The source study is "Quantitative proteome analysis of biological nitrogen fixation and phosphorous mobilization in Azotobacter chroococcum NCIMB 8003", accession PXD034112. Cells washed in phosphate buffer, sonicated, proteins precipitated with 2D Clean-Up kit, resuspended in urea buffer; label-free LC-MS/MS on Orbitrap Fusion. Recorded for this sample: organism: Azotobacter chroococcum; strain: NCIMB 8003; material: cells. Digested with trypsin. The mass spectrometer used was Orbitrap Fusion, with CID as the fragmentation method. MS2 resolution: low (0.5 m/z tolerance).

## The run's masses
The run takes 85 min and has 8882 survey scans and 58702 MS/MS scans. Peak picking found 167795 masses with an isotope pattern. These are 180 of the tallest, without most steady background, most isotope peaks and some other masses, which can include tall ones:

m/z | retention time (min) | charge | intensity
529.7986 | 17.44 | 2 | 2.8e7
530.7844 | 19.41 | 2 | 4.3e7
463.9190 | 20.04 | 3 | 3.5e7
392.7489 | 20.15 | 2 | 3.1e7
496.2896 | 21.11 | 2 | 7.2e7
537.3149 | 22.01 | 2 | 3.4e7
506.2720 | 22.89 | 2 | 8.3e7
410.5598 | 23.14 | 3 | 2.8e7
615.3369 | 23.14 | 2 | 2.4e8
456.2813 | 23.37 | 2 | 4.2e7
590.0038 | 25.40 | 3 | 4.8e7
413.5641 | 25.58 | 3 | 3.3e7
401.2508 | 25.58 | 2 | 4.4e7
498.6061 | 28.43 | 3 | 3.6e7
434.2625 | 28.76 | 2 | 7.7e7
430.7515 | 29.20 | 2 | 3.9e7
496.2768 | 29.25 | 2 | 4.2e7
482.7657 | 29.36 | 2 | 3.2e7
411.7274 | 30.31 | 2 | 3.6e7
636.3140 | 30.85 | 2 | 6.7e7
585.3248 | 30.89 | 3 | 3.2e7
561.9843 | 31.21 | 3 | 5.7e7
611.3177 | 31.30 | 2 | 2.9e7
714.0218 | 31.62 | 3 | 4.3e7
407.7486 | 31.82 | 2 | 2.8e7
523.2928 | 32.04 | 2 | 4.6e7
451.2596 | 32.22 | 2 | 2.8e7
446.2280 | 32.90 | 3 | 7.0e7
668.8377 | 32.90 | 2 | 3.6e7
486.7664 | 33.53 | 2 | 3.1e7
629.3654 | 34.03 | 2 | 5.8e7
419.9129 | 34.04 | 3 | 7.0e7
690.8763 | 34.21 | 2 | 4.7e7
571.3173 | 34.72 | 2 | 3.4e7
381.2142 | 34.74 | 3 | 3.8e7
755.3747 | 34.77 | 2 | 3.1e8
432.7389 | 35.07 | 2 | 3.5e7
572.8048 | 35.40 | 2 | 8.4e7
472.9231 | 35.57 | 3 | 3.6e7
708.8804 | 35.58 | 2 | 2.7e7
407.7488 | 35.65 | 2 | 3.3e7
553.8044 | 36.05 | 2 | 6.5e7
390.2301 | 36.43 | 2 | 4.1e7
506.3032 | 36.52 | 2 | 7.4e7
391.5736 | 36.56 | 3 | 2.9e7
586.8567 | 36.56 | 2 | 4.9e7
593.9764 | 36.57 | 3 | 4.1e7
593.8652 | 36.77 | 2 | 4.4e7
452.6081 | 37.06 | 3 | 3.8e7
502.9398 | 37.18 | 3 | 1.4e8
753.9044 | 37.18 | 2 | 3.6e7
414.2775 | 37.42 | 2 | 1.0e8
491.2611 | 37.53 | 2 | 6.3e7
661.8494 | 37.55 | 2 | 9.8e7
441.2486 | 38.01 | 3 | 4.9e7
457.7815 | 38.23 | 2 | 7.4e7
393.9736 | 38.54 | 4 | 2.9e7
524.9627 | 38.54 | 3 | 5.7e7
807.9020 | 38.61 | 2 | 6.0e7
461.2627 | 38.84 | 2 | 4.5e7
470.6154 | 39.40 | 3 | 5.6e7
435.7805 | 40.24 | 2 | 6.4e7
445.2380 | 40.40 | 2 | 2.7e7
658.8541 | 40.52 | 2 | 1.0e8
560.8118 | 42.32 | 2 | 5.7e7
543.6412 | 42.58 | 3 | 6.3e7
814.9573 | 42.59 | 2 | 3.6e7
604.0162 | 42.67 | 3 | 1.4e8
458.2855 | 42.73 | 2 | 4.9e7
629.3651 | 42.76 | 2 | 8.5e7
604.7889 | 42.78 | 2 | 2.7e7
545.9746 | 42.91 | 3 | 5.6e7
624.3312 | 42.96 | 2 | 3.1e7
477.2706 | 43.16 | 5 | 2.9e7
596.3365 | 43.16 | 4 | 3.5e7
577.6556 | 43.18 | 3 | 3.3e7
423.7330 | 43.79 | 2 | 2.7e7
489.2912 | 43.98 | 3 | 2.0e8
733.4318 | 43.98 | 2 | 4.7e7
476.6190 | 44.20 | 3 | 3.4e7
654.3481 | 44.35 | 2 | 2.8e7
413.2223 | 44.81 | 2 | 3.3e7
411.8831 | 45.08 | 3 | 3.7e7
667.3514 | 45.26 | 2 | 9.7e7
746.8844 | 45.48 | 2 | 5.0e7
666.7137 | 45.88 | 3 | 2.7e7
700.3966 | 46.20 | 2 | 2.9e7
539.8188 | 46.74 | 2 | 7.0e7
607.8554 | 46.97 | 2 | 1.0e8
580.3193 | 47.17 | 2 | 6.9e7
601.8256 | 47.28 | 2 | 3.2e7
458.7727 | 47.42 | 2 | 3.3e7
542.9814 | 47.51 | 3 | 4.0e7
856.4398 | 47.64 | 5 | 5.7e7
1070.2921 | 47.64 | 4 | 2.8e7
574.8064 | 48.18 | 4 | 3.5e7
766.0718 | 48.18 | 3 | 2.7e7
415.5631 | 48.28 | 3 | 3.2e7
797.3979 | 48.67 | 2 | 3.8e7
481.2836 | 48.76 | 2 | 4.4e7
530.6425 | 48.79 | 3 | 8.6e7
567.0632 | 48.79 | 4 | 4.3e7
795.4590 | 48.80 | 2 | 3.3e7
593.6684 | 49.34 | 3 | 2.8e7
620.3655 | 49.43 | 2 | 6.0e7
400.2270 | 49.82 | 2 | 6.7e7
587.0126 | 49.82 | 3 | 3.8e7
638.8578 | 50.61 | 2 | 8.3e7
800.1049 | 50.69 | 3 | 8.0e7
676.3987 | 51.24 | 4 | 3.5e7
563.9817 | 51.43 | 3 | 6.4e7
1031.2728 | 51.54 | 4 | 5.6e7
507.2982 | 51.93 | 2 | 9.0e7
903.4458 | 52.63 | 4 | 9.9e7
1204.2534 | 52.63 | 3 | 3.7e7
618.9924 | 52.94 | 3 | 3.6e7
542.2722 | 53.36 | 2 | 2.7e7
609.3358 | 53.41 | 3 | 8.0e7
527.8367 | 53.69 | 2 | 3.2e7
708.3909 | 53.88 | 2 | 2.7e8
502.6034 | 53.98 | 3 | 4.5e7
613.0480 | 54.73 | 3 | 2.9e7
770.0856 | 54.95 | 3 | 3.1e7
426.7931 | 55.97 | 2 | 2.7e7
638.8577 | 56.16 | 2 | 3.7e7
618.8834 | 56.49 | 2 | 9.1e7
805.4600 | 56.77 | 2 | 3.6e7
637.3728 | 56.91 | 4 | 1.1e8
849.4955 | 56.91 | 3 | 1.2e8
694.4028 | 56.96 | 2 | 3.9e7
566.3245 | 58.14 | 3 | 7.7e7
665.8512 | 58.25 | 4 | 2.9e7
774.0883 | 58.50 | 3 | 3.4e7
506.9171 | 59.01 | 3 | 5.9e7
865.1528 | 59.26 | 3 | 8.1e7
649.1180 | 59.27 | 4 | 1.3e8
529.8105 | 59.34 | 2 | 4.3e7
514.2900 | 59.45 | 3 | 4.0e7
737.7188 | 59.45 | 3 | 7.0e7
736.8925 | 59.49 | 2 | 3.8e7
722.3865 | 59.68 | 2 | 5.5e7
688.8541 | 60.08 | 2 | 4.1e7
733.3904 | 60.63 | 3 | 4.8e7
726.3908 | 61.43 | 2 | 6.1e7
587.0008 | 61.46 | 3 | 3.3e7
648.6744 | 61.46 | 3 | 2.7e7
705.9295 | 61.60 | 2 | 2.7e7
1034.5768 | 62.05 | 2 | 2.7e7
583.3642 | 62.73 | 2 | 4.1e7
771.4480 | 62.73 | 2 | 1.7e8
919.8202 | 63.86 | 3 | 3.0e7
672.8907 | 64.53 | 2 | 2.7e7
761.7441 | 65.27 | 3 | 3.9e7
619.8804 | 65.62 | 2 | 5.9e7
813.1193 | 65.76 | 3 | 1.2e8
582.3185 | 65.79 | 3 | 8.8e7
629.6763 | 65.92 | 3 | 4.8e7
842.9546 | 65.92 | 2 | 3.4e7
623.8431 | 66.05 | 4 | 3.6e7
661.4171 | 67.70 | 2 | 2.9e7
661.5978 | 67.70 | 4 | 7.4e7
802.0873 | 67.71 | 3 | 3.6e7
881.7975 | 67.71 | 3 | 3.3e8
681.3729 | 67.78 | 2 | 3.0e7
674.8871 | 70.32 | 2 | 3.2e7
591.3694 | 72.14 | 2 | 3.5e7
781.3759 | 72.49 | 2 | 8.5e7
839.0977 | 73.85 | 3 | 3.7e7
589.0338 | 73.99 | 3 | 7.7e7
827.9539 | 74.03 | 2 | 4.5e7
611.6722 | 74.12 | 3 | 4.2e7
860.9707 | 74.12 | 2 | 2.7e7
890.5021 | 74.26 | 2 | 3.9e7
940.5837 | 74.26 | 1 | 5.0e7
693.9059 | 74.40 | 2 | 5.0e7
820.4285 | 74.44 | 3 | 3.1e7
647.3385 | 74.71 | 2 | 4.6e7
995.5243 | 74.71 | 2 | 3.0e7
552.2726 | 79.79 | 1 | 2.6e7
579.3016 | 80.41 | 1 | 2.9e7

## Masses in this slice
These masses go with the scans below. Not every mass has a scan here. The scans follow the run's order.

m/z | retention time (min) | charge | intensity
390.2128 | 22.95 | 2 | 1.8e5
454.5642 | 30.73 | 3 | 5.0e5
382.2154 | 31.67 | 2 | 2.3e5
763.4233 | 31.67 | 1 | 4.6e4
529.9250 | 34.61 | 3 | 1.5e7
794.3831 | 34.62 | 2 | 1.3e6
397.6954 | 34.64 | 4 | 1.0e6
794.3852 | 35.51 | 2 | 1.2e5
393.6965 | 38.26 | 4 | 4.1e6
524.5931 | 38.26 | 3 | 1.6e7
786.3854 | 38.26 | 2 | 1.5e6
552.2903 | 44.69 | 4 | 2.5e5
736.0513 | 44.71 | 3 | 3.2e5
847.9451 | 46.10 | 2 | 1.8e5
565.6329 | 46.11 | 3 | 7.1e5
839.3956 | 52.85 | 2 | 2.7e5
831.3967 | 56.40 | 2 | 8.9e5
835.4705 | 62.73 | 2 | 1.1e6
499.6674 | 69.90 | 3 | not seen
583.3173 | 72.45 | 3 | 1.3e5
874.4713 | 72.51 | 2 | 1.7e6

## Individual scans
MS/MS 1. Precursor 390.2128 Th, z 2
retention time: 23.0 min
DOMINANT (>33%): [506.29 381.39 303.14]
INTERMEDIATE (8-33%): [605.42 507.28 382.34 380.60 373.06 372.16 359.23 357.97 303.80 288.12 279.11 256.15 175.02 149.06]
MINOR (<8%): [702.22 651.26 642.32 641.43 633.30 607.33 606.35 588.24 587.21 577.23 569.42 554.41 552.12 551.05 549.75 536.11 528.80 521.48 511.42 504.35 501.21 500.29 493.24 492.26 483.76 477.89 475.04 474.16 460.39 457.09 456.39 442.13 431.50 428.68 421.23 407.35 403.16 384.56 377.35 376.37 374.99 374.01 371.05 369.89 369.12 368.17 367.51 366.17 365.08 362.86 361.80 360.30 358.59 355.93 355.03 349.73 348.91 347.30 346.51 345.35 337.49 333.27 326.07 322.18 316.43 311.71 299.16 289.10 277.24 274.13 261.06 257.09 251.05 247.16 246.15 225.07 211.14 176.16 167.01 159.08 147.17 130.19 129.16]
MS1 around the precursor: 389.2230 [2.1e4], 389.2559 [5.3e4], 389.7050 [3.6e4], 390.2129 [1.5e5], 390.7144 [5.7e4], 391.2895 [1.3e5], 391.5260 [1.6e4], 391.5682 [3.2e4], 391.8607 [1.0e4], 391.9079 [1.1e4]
Proposed peptide: SSVM(ox)AIR [99%]
Fragment assignments: y2+ at 288.12 | y3+ at 359.23 | y4+ at 506.29 | y5+ at 605.42 | y5++ at 303.14 | b3+ at 274.13 | b4+ at 421.23 | b5+ at 492.26 | b3-H2O+ at 256.15 | b5-H2O+ at 474.16 | a2+ at 147.17 | a3+ at 246.15 | b2+ or y1+ at 175.02 | prec-H2O++ at 381.39 | y3+ 13C at 360.30 | b5-H2O+ 13C at 475.04 | b5+ 13C at 493.24 | y4+ 13C at 507.28 | y5+ 13C at 606.35

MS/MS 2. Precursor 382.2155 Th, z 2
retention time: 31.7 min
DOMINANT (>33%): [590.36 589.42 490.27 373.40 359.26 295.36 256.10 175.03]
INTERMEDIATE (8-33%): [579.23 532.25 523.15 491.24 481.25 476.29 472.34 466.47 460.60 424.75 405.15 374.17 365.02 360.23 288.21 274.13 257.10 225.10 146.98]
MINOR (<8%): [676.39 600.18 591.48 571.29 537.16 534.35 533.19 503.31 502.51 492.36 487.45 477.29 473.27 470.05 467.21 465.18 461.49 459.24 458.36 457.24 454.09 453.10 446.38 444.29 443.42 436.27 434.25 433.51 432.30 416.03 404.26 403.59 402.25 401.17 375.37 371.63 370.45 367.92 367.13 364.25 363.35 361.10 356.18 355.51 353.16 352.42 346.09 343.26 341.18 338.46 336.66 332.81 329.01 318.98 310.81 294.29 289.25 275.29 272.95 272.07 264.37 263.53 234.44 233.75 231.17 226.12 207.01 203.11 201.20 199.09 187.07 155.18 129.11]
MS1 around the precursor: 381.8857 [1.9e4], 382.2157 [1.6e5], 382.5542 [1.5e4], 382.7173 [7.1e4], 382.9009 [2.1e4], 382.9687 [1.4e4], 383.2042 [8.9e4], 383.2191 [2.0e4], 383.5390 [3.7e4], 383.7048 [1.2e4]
Compared with scan 1, this peptide measures about 15.99 Da lighter. Shared peaks include scan 1's b3+, y2+ and y3+. Shifted by that mass, divided by the ion's charge: scan 1's b4+ to 405.15, b5+ to 476.29, y4+ to 490.27, y5+ to 589.42, y5++ to 295.36.
Proposed peptide: SSVMAIR [99%]
Fragment assignments: y2+ at 288.21 | y3+ at 359.26 | y4+ at 490.27 | y5+ at 589.42 | y5++ at 295.36 | y6+ at 676.39 | b3+ at 274.13 | b4+ at 405.15 | b5+ at 476.29 | b3-H2O+ at 256.10 | a2+ at 146.98 | b2+ or y1+ at 175.03 | prec-H2O++ at 373.40 | y3+ 13C at 360.23 | b5+ 13C at 477.29 | y4+ 13C at 491.24 | y5+ 13C at 590.36

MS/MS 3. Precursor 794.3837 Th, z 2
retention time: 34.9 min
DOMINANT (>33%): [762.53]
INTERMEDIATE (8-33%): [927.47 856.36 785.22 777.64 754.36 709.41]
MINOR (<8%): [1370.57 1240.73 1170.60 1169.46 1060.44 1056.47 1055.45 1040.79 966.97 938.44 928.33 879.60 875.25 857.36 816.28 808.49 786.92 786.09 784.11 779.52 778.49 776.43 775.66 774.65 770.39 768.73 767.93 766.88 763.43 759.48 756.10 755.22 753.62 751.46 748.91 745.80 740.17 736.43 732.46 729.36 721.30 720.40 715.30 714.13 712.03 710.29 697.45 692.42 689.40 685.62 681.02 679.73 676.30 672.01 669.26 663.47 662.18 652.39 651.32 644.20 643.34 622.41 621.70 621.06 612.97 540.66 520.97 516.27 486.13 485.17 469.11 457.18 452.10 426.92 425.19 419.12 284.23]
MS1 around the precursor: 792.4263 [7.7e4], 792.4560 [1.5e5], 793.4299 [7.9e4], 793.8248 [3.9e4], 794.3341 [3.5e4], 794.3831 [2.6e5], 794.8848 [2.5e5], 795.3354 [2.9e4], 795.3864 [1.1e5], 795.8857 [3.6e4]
Proposed peptide: M(ox)AEANKAFSHYRF [99%]
Fragment assignments: y3+ at 485.17 | y4+ at 622.41 | y5+ at 709.41 | y6+ at 856.36 | y7+ at 927.47 | y8+ at 1055.45 | y9+ at 1169.46 | y10+ at 1240.73 | y10++ at 621.06 | y11++ at 685.62 | b8+ at 879.60 | b7-NH3+ at 715.30 | prec-H2O++ at 785.22 | y3+ 13C at 486.13 | y5+ 13C at 710.29 | y6+ 13C at 857.36 | y7+ 13C at 928.33 | y8+ 13C at 1056.47 | y9+ 13C at 1170.60

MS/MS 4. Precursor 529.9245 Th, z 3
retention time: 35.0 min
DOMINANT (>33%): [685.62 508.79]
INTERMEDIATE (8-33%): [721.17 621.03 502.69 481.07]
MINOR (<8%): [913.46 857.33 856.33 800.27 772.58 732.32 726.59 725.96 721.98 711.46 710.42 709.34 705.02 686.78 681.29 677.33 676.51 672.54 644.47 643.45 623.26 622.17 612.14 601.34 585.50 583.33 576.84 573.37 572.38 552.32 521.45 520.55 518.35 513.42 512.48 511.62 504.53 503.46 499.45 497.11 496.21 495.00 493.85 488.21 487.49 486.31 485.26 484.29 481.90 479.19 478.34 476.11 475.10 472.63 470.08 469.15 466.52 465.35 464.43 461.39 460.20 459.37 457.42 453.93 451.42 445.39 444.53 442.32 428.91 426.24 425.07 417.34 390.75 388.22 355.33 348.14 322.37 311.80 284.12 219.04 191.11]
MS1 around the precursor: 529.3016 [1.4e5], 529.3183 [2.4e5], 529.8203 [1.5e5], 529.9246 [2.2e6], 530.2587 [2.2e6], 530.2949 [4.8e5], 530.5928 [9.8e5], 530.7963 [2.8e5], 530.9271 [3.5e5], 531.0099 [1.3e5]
Same neutral mass as scan 3, in a different charge state and at about the same time. The peaks in common include that scan's y3+, y5+, y6+, y10++ and y11++.
Proposed peptide: M(ox)AEANKAFSHYRF [99%]
Fragment assignments: y3+ at 485.26 | y5+ at 709.34 | y6+ at 856.33 | y6++ at 428.91 | y7++ at 464.43 | y9++ at 585.50 | y10++ at 621.03 | y11++ at 685.62 | y12++ at 721.17 | y12+++ at 481.07 | b2+ at 219.04 | b3+ at 348.14 | a2+ at 191.11 | y3+ 13C at 486.31 | y5+ 13C at 710.42 | y6+ 13C at 857.33

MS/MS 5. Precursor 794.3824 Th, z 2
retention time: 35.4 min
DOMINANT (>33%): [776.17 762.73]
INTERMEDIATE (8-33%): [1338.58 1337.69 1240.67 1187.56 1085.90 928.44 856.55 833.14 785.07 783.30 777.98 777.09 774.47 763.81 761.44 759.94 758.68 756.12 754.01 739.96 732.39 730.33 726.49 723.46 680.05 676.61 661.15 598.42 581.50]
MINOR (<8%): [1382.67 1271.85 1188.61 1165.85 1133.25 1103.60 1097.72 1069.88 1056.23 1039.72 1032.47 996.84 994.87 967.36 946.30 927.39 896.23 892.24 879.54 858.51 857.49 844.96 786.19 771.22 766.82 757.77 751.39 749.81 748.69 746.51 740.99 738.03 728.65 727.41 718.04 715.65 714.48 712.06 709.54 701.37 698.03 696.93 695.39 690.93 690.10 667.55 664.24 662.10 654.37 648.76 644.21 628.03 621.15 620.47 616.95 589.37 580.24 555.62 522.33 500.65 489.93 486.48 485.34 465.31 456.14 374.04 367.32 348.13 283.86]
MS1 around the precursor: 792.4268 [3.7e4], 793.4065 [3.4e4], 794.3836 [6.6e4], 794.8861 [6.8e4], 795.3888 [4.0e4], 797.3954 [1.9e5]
Same neutral mass as scan 4, in a different charge state and at about the same time. Shared peaks include that scan's b3+, y3+, y5+ and y6+.
Proposed peptide: M(ox)AEANKAFSHYRF [90%]
Fragment assignments: y3+ at 485.34 | y5+ at 709.54 | y6+ at 856.55 | y7+ at 927.39 | y10+ at 1240.67 | b3+ at 348.13 | b6+ at 661.15 | b7+ at 732.39 | b8+ at 879.54 | b10+ at 1103.60 | y11-H2O++ at 676.61 | b7-H2O+ at 714.48 | prec-H2O++ at 785.07 | b6+ 13C at 662.10 | b7-H2O+ 13C at 715.65 | y6+ 13C at 857.49

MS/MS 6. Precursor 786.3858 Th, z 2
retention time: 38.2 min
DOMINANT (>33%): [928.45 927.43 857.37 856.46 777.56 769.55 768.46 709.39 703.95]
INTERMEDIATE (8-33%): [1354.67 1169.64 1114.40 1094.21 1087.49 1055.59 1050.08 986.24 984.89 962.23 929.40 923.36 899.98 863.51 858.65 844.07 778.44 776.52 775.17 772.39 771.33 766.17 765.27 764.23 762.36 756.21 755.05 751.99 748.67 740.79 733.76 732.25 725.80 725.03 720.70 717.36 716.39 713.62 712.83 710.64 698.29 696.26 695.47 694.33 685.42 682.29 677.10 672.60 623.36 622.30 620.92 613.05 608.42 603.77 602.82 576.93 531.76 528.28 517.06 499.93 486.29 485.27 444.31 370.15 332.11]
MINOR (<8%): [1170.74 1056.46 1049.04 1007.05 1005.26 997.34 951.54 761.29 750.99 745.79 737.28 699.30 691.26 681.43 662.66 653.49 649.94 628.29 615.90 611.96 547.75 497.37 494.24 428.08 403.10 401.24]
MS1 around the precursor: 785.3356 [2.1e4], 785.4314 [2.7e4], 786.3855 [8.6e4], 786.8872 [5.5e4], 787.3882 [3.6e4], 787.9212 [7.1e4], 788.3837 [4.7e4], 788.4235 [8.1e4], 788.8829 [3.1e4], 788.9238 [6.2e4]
Relative to scan 5, this peptide measures about 15.99 Da lighter. The peaks in common include scan 5's y3+, y5+, y6+ and y7+. Shifted by that mass: that scan's b3+ to 332.11, b7+ to 716.39, b8+ to 863.51, b10+ to 1087.49.
Proposed peptide: MAEANKAFSHYRF [99%]
Fragment assignments: y3+ at 485.27 | y4+ at 622.30 | y5+ at 709.39 | y6+ at 856.46 | y7+ at 927.43 | y8+ at 1055.59 | y8++ at 528.28 | y9+ at 1169.64 | y10++ at 620.92 | y11++ at 685.42 | b3+ at 332.11 | b4+ at 403.10 | b7+ at 716.39 | b8+ at 863.51 | b10+ at 1087.49 | b12++ at 703.95 | y10-H2O++ at 611.96 | b6-NH3+ at 628.29 | b7-H2O+ at 698.29 | prec-H2O++ at 777.56 | y4+ 13C at 623.36 | y6+ 13C at 857.37 | y7+ 13C at 928.45 | y8+ 13C at 1056.46 | y9+ 13C at 1170.74

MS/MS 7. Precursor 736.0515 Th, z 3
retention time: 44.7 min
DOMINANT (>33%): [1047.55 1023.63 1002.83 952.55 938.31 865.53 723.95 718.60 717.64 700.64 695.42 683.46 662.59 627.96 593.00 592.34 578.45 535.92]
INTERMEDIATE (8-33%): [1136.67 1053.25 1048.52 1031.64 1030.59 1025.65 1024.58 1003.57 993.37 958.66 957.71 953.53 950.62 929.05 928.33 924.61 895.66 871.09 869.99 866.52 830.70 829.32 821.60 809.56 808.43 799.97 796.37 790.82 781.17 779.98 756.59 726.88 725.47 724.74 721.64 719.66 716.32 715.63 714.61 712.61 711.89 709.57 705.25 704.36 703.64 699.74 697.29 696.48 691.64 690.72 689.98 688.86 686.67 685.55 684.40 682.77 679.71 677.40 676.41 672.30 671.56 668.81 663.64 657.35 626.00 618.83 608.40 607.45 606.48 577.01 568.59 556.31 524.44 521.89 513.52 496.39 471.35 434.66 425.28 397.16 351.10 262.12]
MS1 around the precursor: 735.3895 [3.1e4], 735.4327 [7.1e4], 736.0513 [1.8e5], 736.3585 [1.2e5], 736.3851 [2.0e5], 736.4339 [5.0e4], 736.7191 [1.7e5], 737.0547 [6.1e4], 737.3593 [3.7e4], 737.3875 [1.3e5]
Proposed peptide: TTESQTHRELASGLSSAVGFK [99%]
Fragment assignments: y3+ at 351.10 | y7+ at 695.42 | y8+ at 808.43 | y9+ at 865.53 | y10+ at 952.55 | y11+ at 1023.63 | y12+ at 1136.67 | y15++ at 779.98 | y16++ at 830.70 | y18++ at 938.31 | y19++ at 1002.83 | y20++ at 1053.25 | b9++ at 535.92 | b10++ at 592.34 | b11++ at 627.96 | b12++ at 671.56 | b14++ at 756.59 | b15++ at 799.97 | b20++ at 1030.59 | b12-H2O++ at 662.59 | y7+ 13C at 696.48 | y8+ 13C at 809.56 | y9+ 13C at 866.52 | y10+ 13C at 953.53 | y11+ 13C at 1024.58

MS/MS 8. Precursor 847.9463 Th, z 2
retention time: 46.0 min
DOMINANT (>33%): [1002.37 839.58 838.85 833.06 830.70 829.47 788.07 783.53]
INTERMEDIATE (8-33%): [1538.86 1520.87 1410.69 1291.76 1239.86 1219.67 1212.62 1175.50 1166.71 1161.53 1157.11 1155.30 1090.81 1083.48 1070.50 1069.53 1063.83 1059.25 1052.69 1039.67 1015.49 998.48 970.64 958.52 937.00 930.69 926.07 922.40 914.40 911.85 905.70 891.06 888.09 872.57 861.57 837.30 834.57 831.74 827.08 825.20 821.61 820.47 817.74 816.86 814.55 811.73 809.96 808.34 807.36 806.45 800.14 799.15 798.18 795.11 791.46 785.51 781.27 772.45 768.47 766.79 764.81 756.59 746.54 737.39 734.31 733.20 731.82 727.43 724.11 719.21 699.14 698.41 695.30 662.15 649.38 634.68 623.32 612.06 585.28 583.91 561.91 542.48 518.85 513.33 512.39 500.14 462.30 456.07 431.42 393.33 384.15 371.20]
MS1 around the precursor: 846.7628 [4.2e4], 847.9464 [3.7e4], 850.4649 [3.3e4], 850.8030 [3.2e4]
Proposed peptide: ERGIAVFNAPYSNTR [98%]
Fragment assignments: y6+ at 737.39 | y7+ at 808.34 | y8+ at 922.40 | y9+ at 1069.53 | y14++ at 783.53 | b4+ at 456.07 | b9+ at 958.52 | b14+ at 1520.87 | y5-NH3+ at 623.32 | prec-H2O++ at 838.85

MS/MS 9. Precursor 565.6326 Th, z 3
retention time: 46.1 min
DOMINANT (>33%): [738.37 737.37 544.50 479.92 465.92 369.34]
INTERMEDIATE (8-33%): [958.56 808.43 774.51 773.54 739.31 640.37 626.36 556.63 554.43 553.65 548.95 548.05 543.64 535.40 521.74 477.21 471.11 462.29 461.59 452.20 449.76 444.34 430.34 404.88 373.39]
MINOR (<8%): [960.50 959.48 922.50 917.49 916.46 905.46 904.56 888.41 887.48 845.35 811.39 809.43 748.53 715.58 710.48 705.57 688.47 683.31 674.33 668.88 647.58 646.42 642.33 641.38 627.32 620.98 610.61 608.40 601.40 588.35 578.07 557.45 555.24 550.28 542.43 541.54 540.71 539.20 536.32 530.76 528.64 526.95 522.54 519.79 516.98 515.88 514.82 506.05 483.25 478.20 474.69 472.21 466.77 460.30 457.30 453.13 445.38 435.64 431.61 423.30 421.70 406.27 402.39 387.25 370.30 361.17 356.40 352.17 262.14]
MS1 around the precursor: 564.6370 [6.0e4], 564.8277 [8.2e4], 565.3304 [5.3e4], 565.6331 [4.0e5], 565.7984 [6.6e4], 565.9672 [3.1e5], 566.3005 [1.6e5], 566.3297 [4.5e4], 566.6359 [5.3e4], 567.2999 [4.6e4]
The same neutral mass as scan 8, at another charge and at about the same time. The peaks in common include that scan's b9+, y6+, y7+ and y8+.
Proposed peptide: ERGIAVFNAPYSNTR [99%]
Fragment assignments: y4+ at 477.21 | y5+ at 640.37 | y6+ at 737.37 | y6++ at 369.34 | y7+ at 808.43 | y7++ at 404.88 | y8+ at 922.50 | y8++ at 461.59 | y9++ at 535.40 | b6+ at 626.36 | b7+ at 773.54 | b8+ at 887.48 | b8++ at 444.34 | b9+ at 958.56 | b9++ at 479.92 | b6-H2O+ at 608.40 | y4+ 13C at 478.20 | b6+ 13C at 627.32 | y5+ 13C at 641.38 | y6+ 13C at 738.37 | y7+ 13C at 809.43 | b8+ 13C at 888.41 | b9+ 13C at 959.48

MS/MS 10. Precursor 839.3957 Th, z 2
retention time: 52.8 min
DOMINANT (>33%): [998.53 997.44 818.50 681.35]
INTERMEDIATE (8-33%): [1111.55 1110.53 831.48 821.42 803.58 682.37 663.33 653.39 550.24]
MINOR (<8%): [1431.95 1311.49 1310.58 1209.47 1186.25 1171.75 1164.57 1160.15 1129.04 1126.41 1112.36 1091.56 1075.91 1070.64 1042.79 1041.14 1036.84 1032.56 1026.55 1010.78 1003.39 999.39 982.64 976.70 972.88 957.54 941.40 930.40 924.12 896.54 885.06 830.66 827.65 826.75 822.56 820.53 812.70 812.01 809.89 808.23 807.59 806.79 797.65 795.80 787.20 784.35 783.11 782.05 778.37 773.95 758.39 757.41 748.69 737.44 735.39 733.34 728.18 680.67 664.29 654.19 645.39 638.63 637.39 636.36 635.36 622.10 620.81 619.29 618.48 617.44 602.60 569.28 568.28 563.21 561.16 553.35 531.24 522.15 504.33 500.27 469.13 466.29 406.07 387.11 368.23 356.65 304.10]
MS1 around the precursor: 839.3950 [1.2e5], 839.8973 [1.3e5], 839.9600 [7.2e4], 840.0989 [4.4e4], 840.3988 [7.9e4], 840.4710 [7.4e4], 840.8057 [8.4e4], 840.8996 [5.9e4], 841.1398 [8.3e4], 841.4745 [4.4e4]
Proposed peptide: M(ox)GYTVIPSC(cam)SYVER [99%]
Fragment assignments: y2+ at 304.10 | y5+ at 653.39 | y8+ at 997.44 | y9+ at 1110.53 | y11+ at 1310.58 | b3+ at 368.23 | b4+ at 469.13 | b5+ at 568.28 | b6+ at 681.35 | b7+ at 778.37 | y5-H2O+ at 635.36 | y5-NH3+ at 636.36 | b5-H2O+ at 550.24 | b6-H2O+ at 663.33 | b6-H2O+ 13C at 664.29 | b6+ 13C at 682.37 | y8+ 13C at 998.53 | y9+ 13C at 1111.55 | y11+ 13C at 1311.49

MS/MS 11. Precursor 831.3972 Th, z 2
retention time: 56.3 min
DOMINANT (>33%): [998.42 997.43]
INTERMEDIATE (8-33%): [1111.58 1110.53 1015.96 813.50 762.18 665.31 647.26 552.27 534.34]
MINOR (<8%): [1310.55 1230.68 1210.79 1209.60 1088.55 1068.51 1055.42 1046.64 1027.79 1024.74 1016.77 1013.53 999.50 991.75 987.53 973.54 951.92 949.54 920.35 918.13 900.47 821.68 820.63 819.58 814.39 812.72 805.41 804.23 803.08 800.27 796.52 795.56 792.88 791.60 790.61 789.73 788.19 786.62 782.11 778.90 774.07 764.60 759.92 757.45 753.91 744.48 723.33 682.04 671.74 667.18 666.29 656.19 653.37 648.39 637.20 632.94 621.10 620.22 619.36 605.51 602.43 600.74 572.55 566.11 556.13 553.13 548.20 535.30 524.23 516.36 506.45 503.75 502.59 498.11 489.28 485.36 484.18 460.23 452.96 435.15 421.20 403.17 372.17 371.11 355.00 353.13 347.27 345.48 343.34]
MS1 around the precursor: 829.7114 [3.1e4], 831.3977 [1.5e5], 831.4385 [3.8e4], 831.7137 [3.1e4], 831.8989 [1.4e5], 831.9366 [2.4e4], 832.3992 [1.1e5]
Compared with scan 10, this peptide measures about 16.00 Da lighter. Recurring here: that scan's y8+ and y9+. Shifted by that mass: scan 10's b5+ to 552.27, b6+ to 665.31.
Proposed peptide: MGYTVIPSC(cam)SYVER [99%]
Fragment assignments: y6+ at 813.50 | y7+ at 900.47 | y8+ at 997.43 | y9+ at 1110.53 | y10+ at 1209.60 | b5+ at 552.27 | b6+ at 665.31 | y4-H2O+ at 548.20 | b4-H2O+ at 435.15 | b5-H2O+ at 534.34 | b6-H2O+ at 647.26 | b5-H2O+ 13C at 535.30 | b5+ 13C at 553.13 | b6-H2O+ 13C at 648.39 | b6+ 13C at 666.29 | y6+ 13C at 814.39 | y8+ 13C at 998.42 | y9+ 13C at 1111.58 | y10+ 13C at 1210.79

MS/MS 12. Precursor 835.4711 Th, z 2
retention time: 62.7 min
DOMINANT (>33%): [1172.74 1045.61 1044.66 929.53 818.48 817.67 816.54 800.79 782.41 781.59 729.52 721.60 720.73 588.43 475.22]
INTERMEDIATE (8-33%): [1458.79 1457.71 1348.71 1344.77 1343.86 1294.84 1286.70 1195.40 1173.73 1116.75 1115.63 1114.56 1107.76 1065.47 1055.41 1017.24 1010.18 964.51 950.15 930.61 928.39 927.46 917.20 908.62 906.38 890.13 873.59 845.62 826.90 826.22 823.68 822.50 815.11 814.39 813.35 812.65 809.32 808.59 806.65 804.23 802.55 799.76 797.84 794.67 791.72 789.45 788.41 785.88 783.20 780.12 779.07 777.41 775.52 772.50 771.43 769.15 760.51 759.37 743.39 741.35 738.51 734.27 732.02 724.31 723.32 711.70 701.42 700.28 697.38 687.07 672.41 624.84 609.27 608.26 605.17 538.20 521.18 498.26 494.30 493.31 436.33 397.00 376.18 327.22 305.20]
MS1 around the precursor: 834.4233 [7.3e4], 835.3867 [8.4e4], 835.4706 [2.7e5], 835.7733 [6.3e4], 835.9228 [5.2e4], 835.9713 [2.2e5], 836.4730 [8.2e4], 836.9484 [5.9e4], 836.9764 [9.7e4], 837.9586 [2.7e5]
Proposed peptide: IVNGNGADIDILVASAK [99%]
Fragment assignments: y3+ at 305.20 | y4+ at 376.18 | y5+ at 475.22 | y6+ at 588.43 | y7+ at 701.42 | y8+ at 816.54 | y9+ at 929.53 | y10+ at 1044.66 | y11+ at 1115.63 | y12+ at 1172.74 | y13+ at 1286.70 | y14+ at 1343.86 | y14++ at 672.41 | y15+ at 1457.71 | y15++ at 729.52 | y16++ at 779.07 | b3+ at 327.22 | b5+ at 498.26 | b8+ at 741.35 | b13+ at 1294.84 | b7-NH3+ at 609.27 | b8-H2O+ at 723.32 | b14-NH3+ at 1348.71 | y8+ 13C at 817.67 | y9+ 13C at 930.61 | y11+ 13C at 1116.75 | y12+ 13C at 1173.73 | y15+ 13C at 1458.79

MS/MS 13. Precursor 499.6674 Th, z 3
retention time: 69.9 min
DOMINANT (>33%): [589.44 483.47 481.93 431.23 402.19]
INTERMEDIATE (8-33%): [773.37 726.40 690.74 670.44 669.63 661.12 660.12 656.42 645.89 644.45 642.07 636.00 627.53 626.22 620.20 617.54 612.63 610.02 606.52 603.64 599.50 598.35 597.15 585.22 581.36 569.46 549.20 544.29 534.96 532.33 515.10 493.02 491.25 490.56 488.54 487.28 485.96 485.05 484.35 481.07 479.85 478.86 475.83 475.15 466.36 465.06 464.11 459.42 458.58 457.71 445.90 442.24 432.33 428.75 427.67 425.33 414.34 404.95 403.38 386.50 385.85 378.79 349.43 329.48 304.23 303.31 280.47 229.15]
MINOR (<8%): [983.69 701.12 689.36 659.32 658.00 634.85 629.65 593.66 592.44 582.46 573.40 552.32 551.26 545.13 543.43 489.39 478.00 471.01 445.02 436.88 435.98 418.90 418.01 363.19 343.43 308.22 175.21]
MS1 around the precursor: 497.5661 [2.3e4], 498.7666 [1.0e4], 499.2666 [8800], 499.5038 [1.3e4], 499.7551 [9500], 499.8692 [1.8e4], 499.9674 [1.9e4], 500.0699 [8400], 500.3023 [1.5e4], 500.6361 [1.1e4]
Proposed peptide: unknown

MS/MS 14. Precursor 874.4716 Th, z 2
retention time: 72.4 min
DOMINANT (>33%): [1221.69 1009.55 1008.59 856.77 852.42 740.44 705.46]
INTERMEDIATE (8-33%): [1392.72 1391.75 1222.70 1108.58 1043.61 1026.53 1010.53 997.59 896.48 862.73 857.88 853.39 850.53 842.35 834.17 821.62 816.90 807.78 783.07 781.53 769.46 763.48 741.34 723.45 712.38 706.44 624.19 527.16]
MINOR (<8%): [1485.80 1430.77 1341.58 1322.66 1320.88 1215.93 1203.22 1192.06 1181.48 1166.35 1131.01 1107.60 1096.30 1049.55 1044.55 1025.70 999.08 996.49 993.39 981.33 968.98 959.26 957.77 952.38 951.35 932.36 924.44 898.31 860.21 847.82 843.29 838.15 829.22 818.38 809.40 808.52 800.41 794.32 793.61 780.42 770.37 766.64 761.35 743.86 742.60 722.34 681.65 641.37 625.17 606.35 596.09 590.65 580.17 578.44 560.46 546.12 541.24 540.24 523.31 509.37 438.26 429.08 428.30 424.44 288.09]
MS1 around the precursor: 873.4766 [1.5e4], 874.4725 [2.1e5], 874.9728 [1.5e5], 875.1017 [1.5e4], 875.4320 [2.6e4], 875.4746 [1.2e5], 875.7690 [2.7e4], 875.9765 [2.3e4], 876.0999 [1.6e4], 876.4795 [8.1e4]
Proposed peptide: AEGVAVNVGVFPFAASGR [90%]
Fragment assignments: y7+ at 705.46 | y8+ at 852.42 | y10+ at 1008.59 | y11+ at 1107.60 | y12+ at 1221.69 | y13+ at 1320.88 | y14+ at 1391.75 | b5+ at 428.30 | b7+ at 641.37 | b8+ at 740.44 | b10+ at 896.48 | b11+ at 1043.61 | b6-H2O+ at 509.37 | b7-NH3+ at 624.19 | b8-H2O+ at 722.34 | b8-NH3+ at 723.45 | b9-NH3+ at 780.42 | b11-NH3+ at 1026.53 | a8+ at 712.38 | a9+ at 769.46 | y7+ 13C at 706.44 | b8+ 13C at 741.34 | y8+ 13C at 853.39 | y10+ 13C at 1009.55 | b11+ 13C at 1044.55 | y12+ 13C at 1222.70 | y14+ 13C at 1392.72

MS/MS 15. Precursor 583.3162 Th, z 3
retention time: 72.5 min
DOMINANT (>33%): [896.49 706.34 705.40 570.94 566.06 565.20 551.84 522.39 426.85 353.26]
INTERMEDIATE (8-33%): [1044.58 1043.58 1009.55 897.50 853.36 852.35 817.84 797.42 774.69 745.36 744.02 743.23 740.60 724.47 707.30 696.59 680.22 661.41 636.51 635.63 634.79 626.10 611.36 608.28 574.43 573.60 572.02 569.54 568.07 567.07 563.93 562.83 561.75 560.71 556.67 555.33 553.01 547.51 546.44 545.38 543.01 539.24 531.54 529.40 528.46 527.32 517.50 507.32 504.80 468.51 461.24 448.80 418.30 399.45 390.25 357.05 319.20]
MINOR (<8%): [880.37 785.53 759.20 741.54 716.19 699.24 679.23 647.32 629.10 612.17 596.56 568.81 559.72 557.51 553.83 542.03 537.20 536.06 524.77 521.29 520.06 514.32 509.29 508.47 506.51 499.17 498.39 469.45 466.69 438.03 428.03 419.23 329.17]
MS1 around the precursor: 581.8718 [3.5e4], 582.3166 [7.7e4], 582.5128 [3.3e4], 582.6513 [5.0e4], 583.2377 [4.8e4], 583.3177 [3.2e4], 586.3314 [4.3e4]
The same neutral mass as scan 14, in a different charge state and at about the same time. Shared peaks include that scan's b10+, b11+, y7+ and y8+.
Proposed peptide: AEGVAVNVGVFPFAASGR [99%]
Fragment assignments: y3+ at 319.20 | y4+ at 390.25 | y5+ at 461.24 | y6+ at 608.28 | y7+ at 705.40 | y7++ at 353.26 | y8+ at 852.35 | y8++ at 426.85 | y10++ at 504.80 | y12++ at 611.36 | y14++ at 696.59 | y16++ at 774.69 | b6+ at 527.32 | b9+ at 797.42 | b9++ at 399.45 | b10+ at 896.49 | b10++ at 448.80 | b11+ at 1043.58 | b11++ at 522.39 | b12++ at 570.94 | a4+ at 329.17 | y7+ 13C at 706.34 | y8+ 13C at 853.36 | b10+ 13C at 897.50 | b11+ 13C at 1044.58

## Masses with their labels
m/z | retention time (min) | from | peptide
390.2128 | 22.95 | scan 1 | SSVM(ox)AIR
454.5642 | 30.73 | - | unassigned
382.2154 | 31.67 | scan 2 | SSVMAIR
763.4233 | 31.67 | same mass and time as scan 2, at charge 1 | SSVMAIR
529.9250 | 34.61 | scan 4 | M(ox)AEANKAFSHYRF
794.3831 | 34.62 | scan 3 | M(ox)AEANKAFSHYRF
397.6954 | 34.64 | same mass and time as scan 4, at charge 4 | M(ox)AEANKAFSHYRF
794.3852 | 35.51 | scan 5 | M(ox)AEANKAFSHYRF
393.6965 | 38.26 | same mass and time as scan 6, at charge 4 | MAEANKAFSHYRF
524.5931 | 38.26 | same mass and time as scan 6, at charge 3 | MAEANKAFSHYRF
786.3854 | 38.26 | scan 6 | MAEANKAFSHYRF
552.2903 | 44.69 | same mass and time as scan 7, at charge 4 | TTESQTHRELASGLSSAVGFK
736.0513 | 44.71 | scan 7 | TTESQTHRELASGLSSAVGFK
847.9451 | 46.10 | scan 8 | ERGIAVFNAPYSNTR
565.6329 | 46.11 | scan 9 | ERGIAVFNAPYSNTR
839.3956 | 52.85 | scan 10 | M(ox)GYTVIPSC(cam)SYVER
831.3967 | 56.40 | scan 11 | MGYTVIPSC(cam)SYVER
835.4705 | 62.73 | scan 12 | IVNGNGADIDILVASAK
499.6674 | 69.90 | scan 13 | unassigned
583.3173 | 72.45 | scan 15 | AEGVAVNVGVFPFAASGR
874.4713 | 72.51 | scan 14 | AEGVAVNVGVFPFAASGR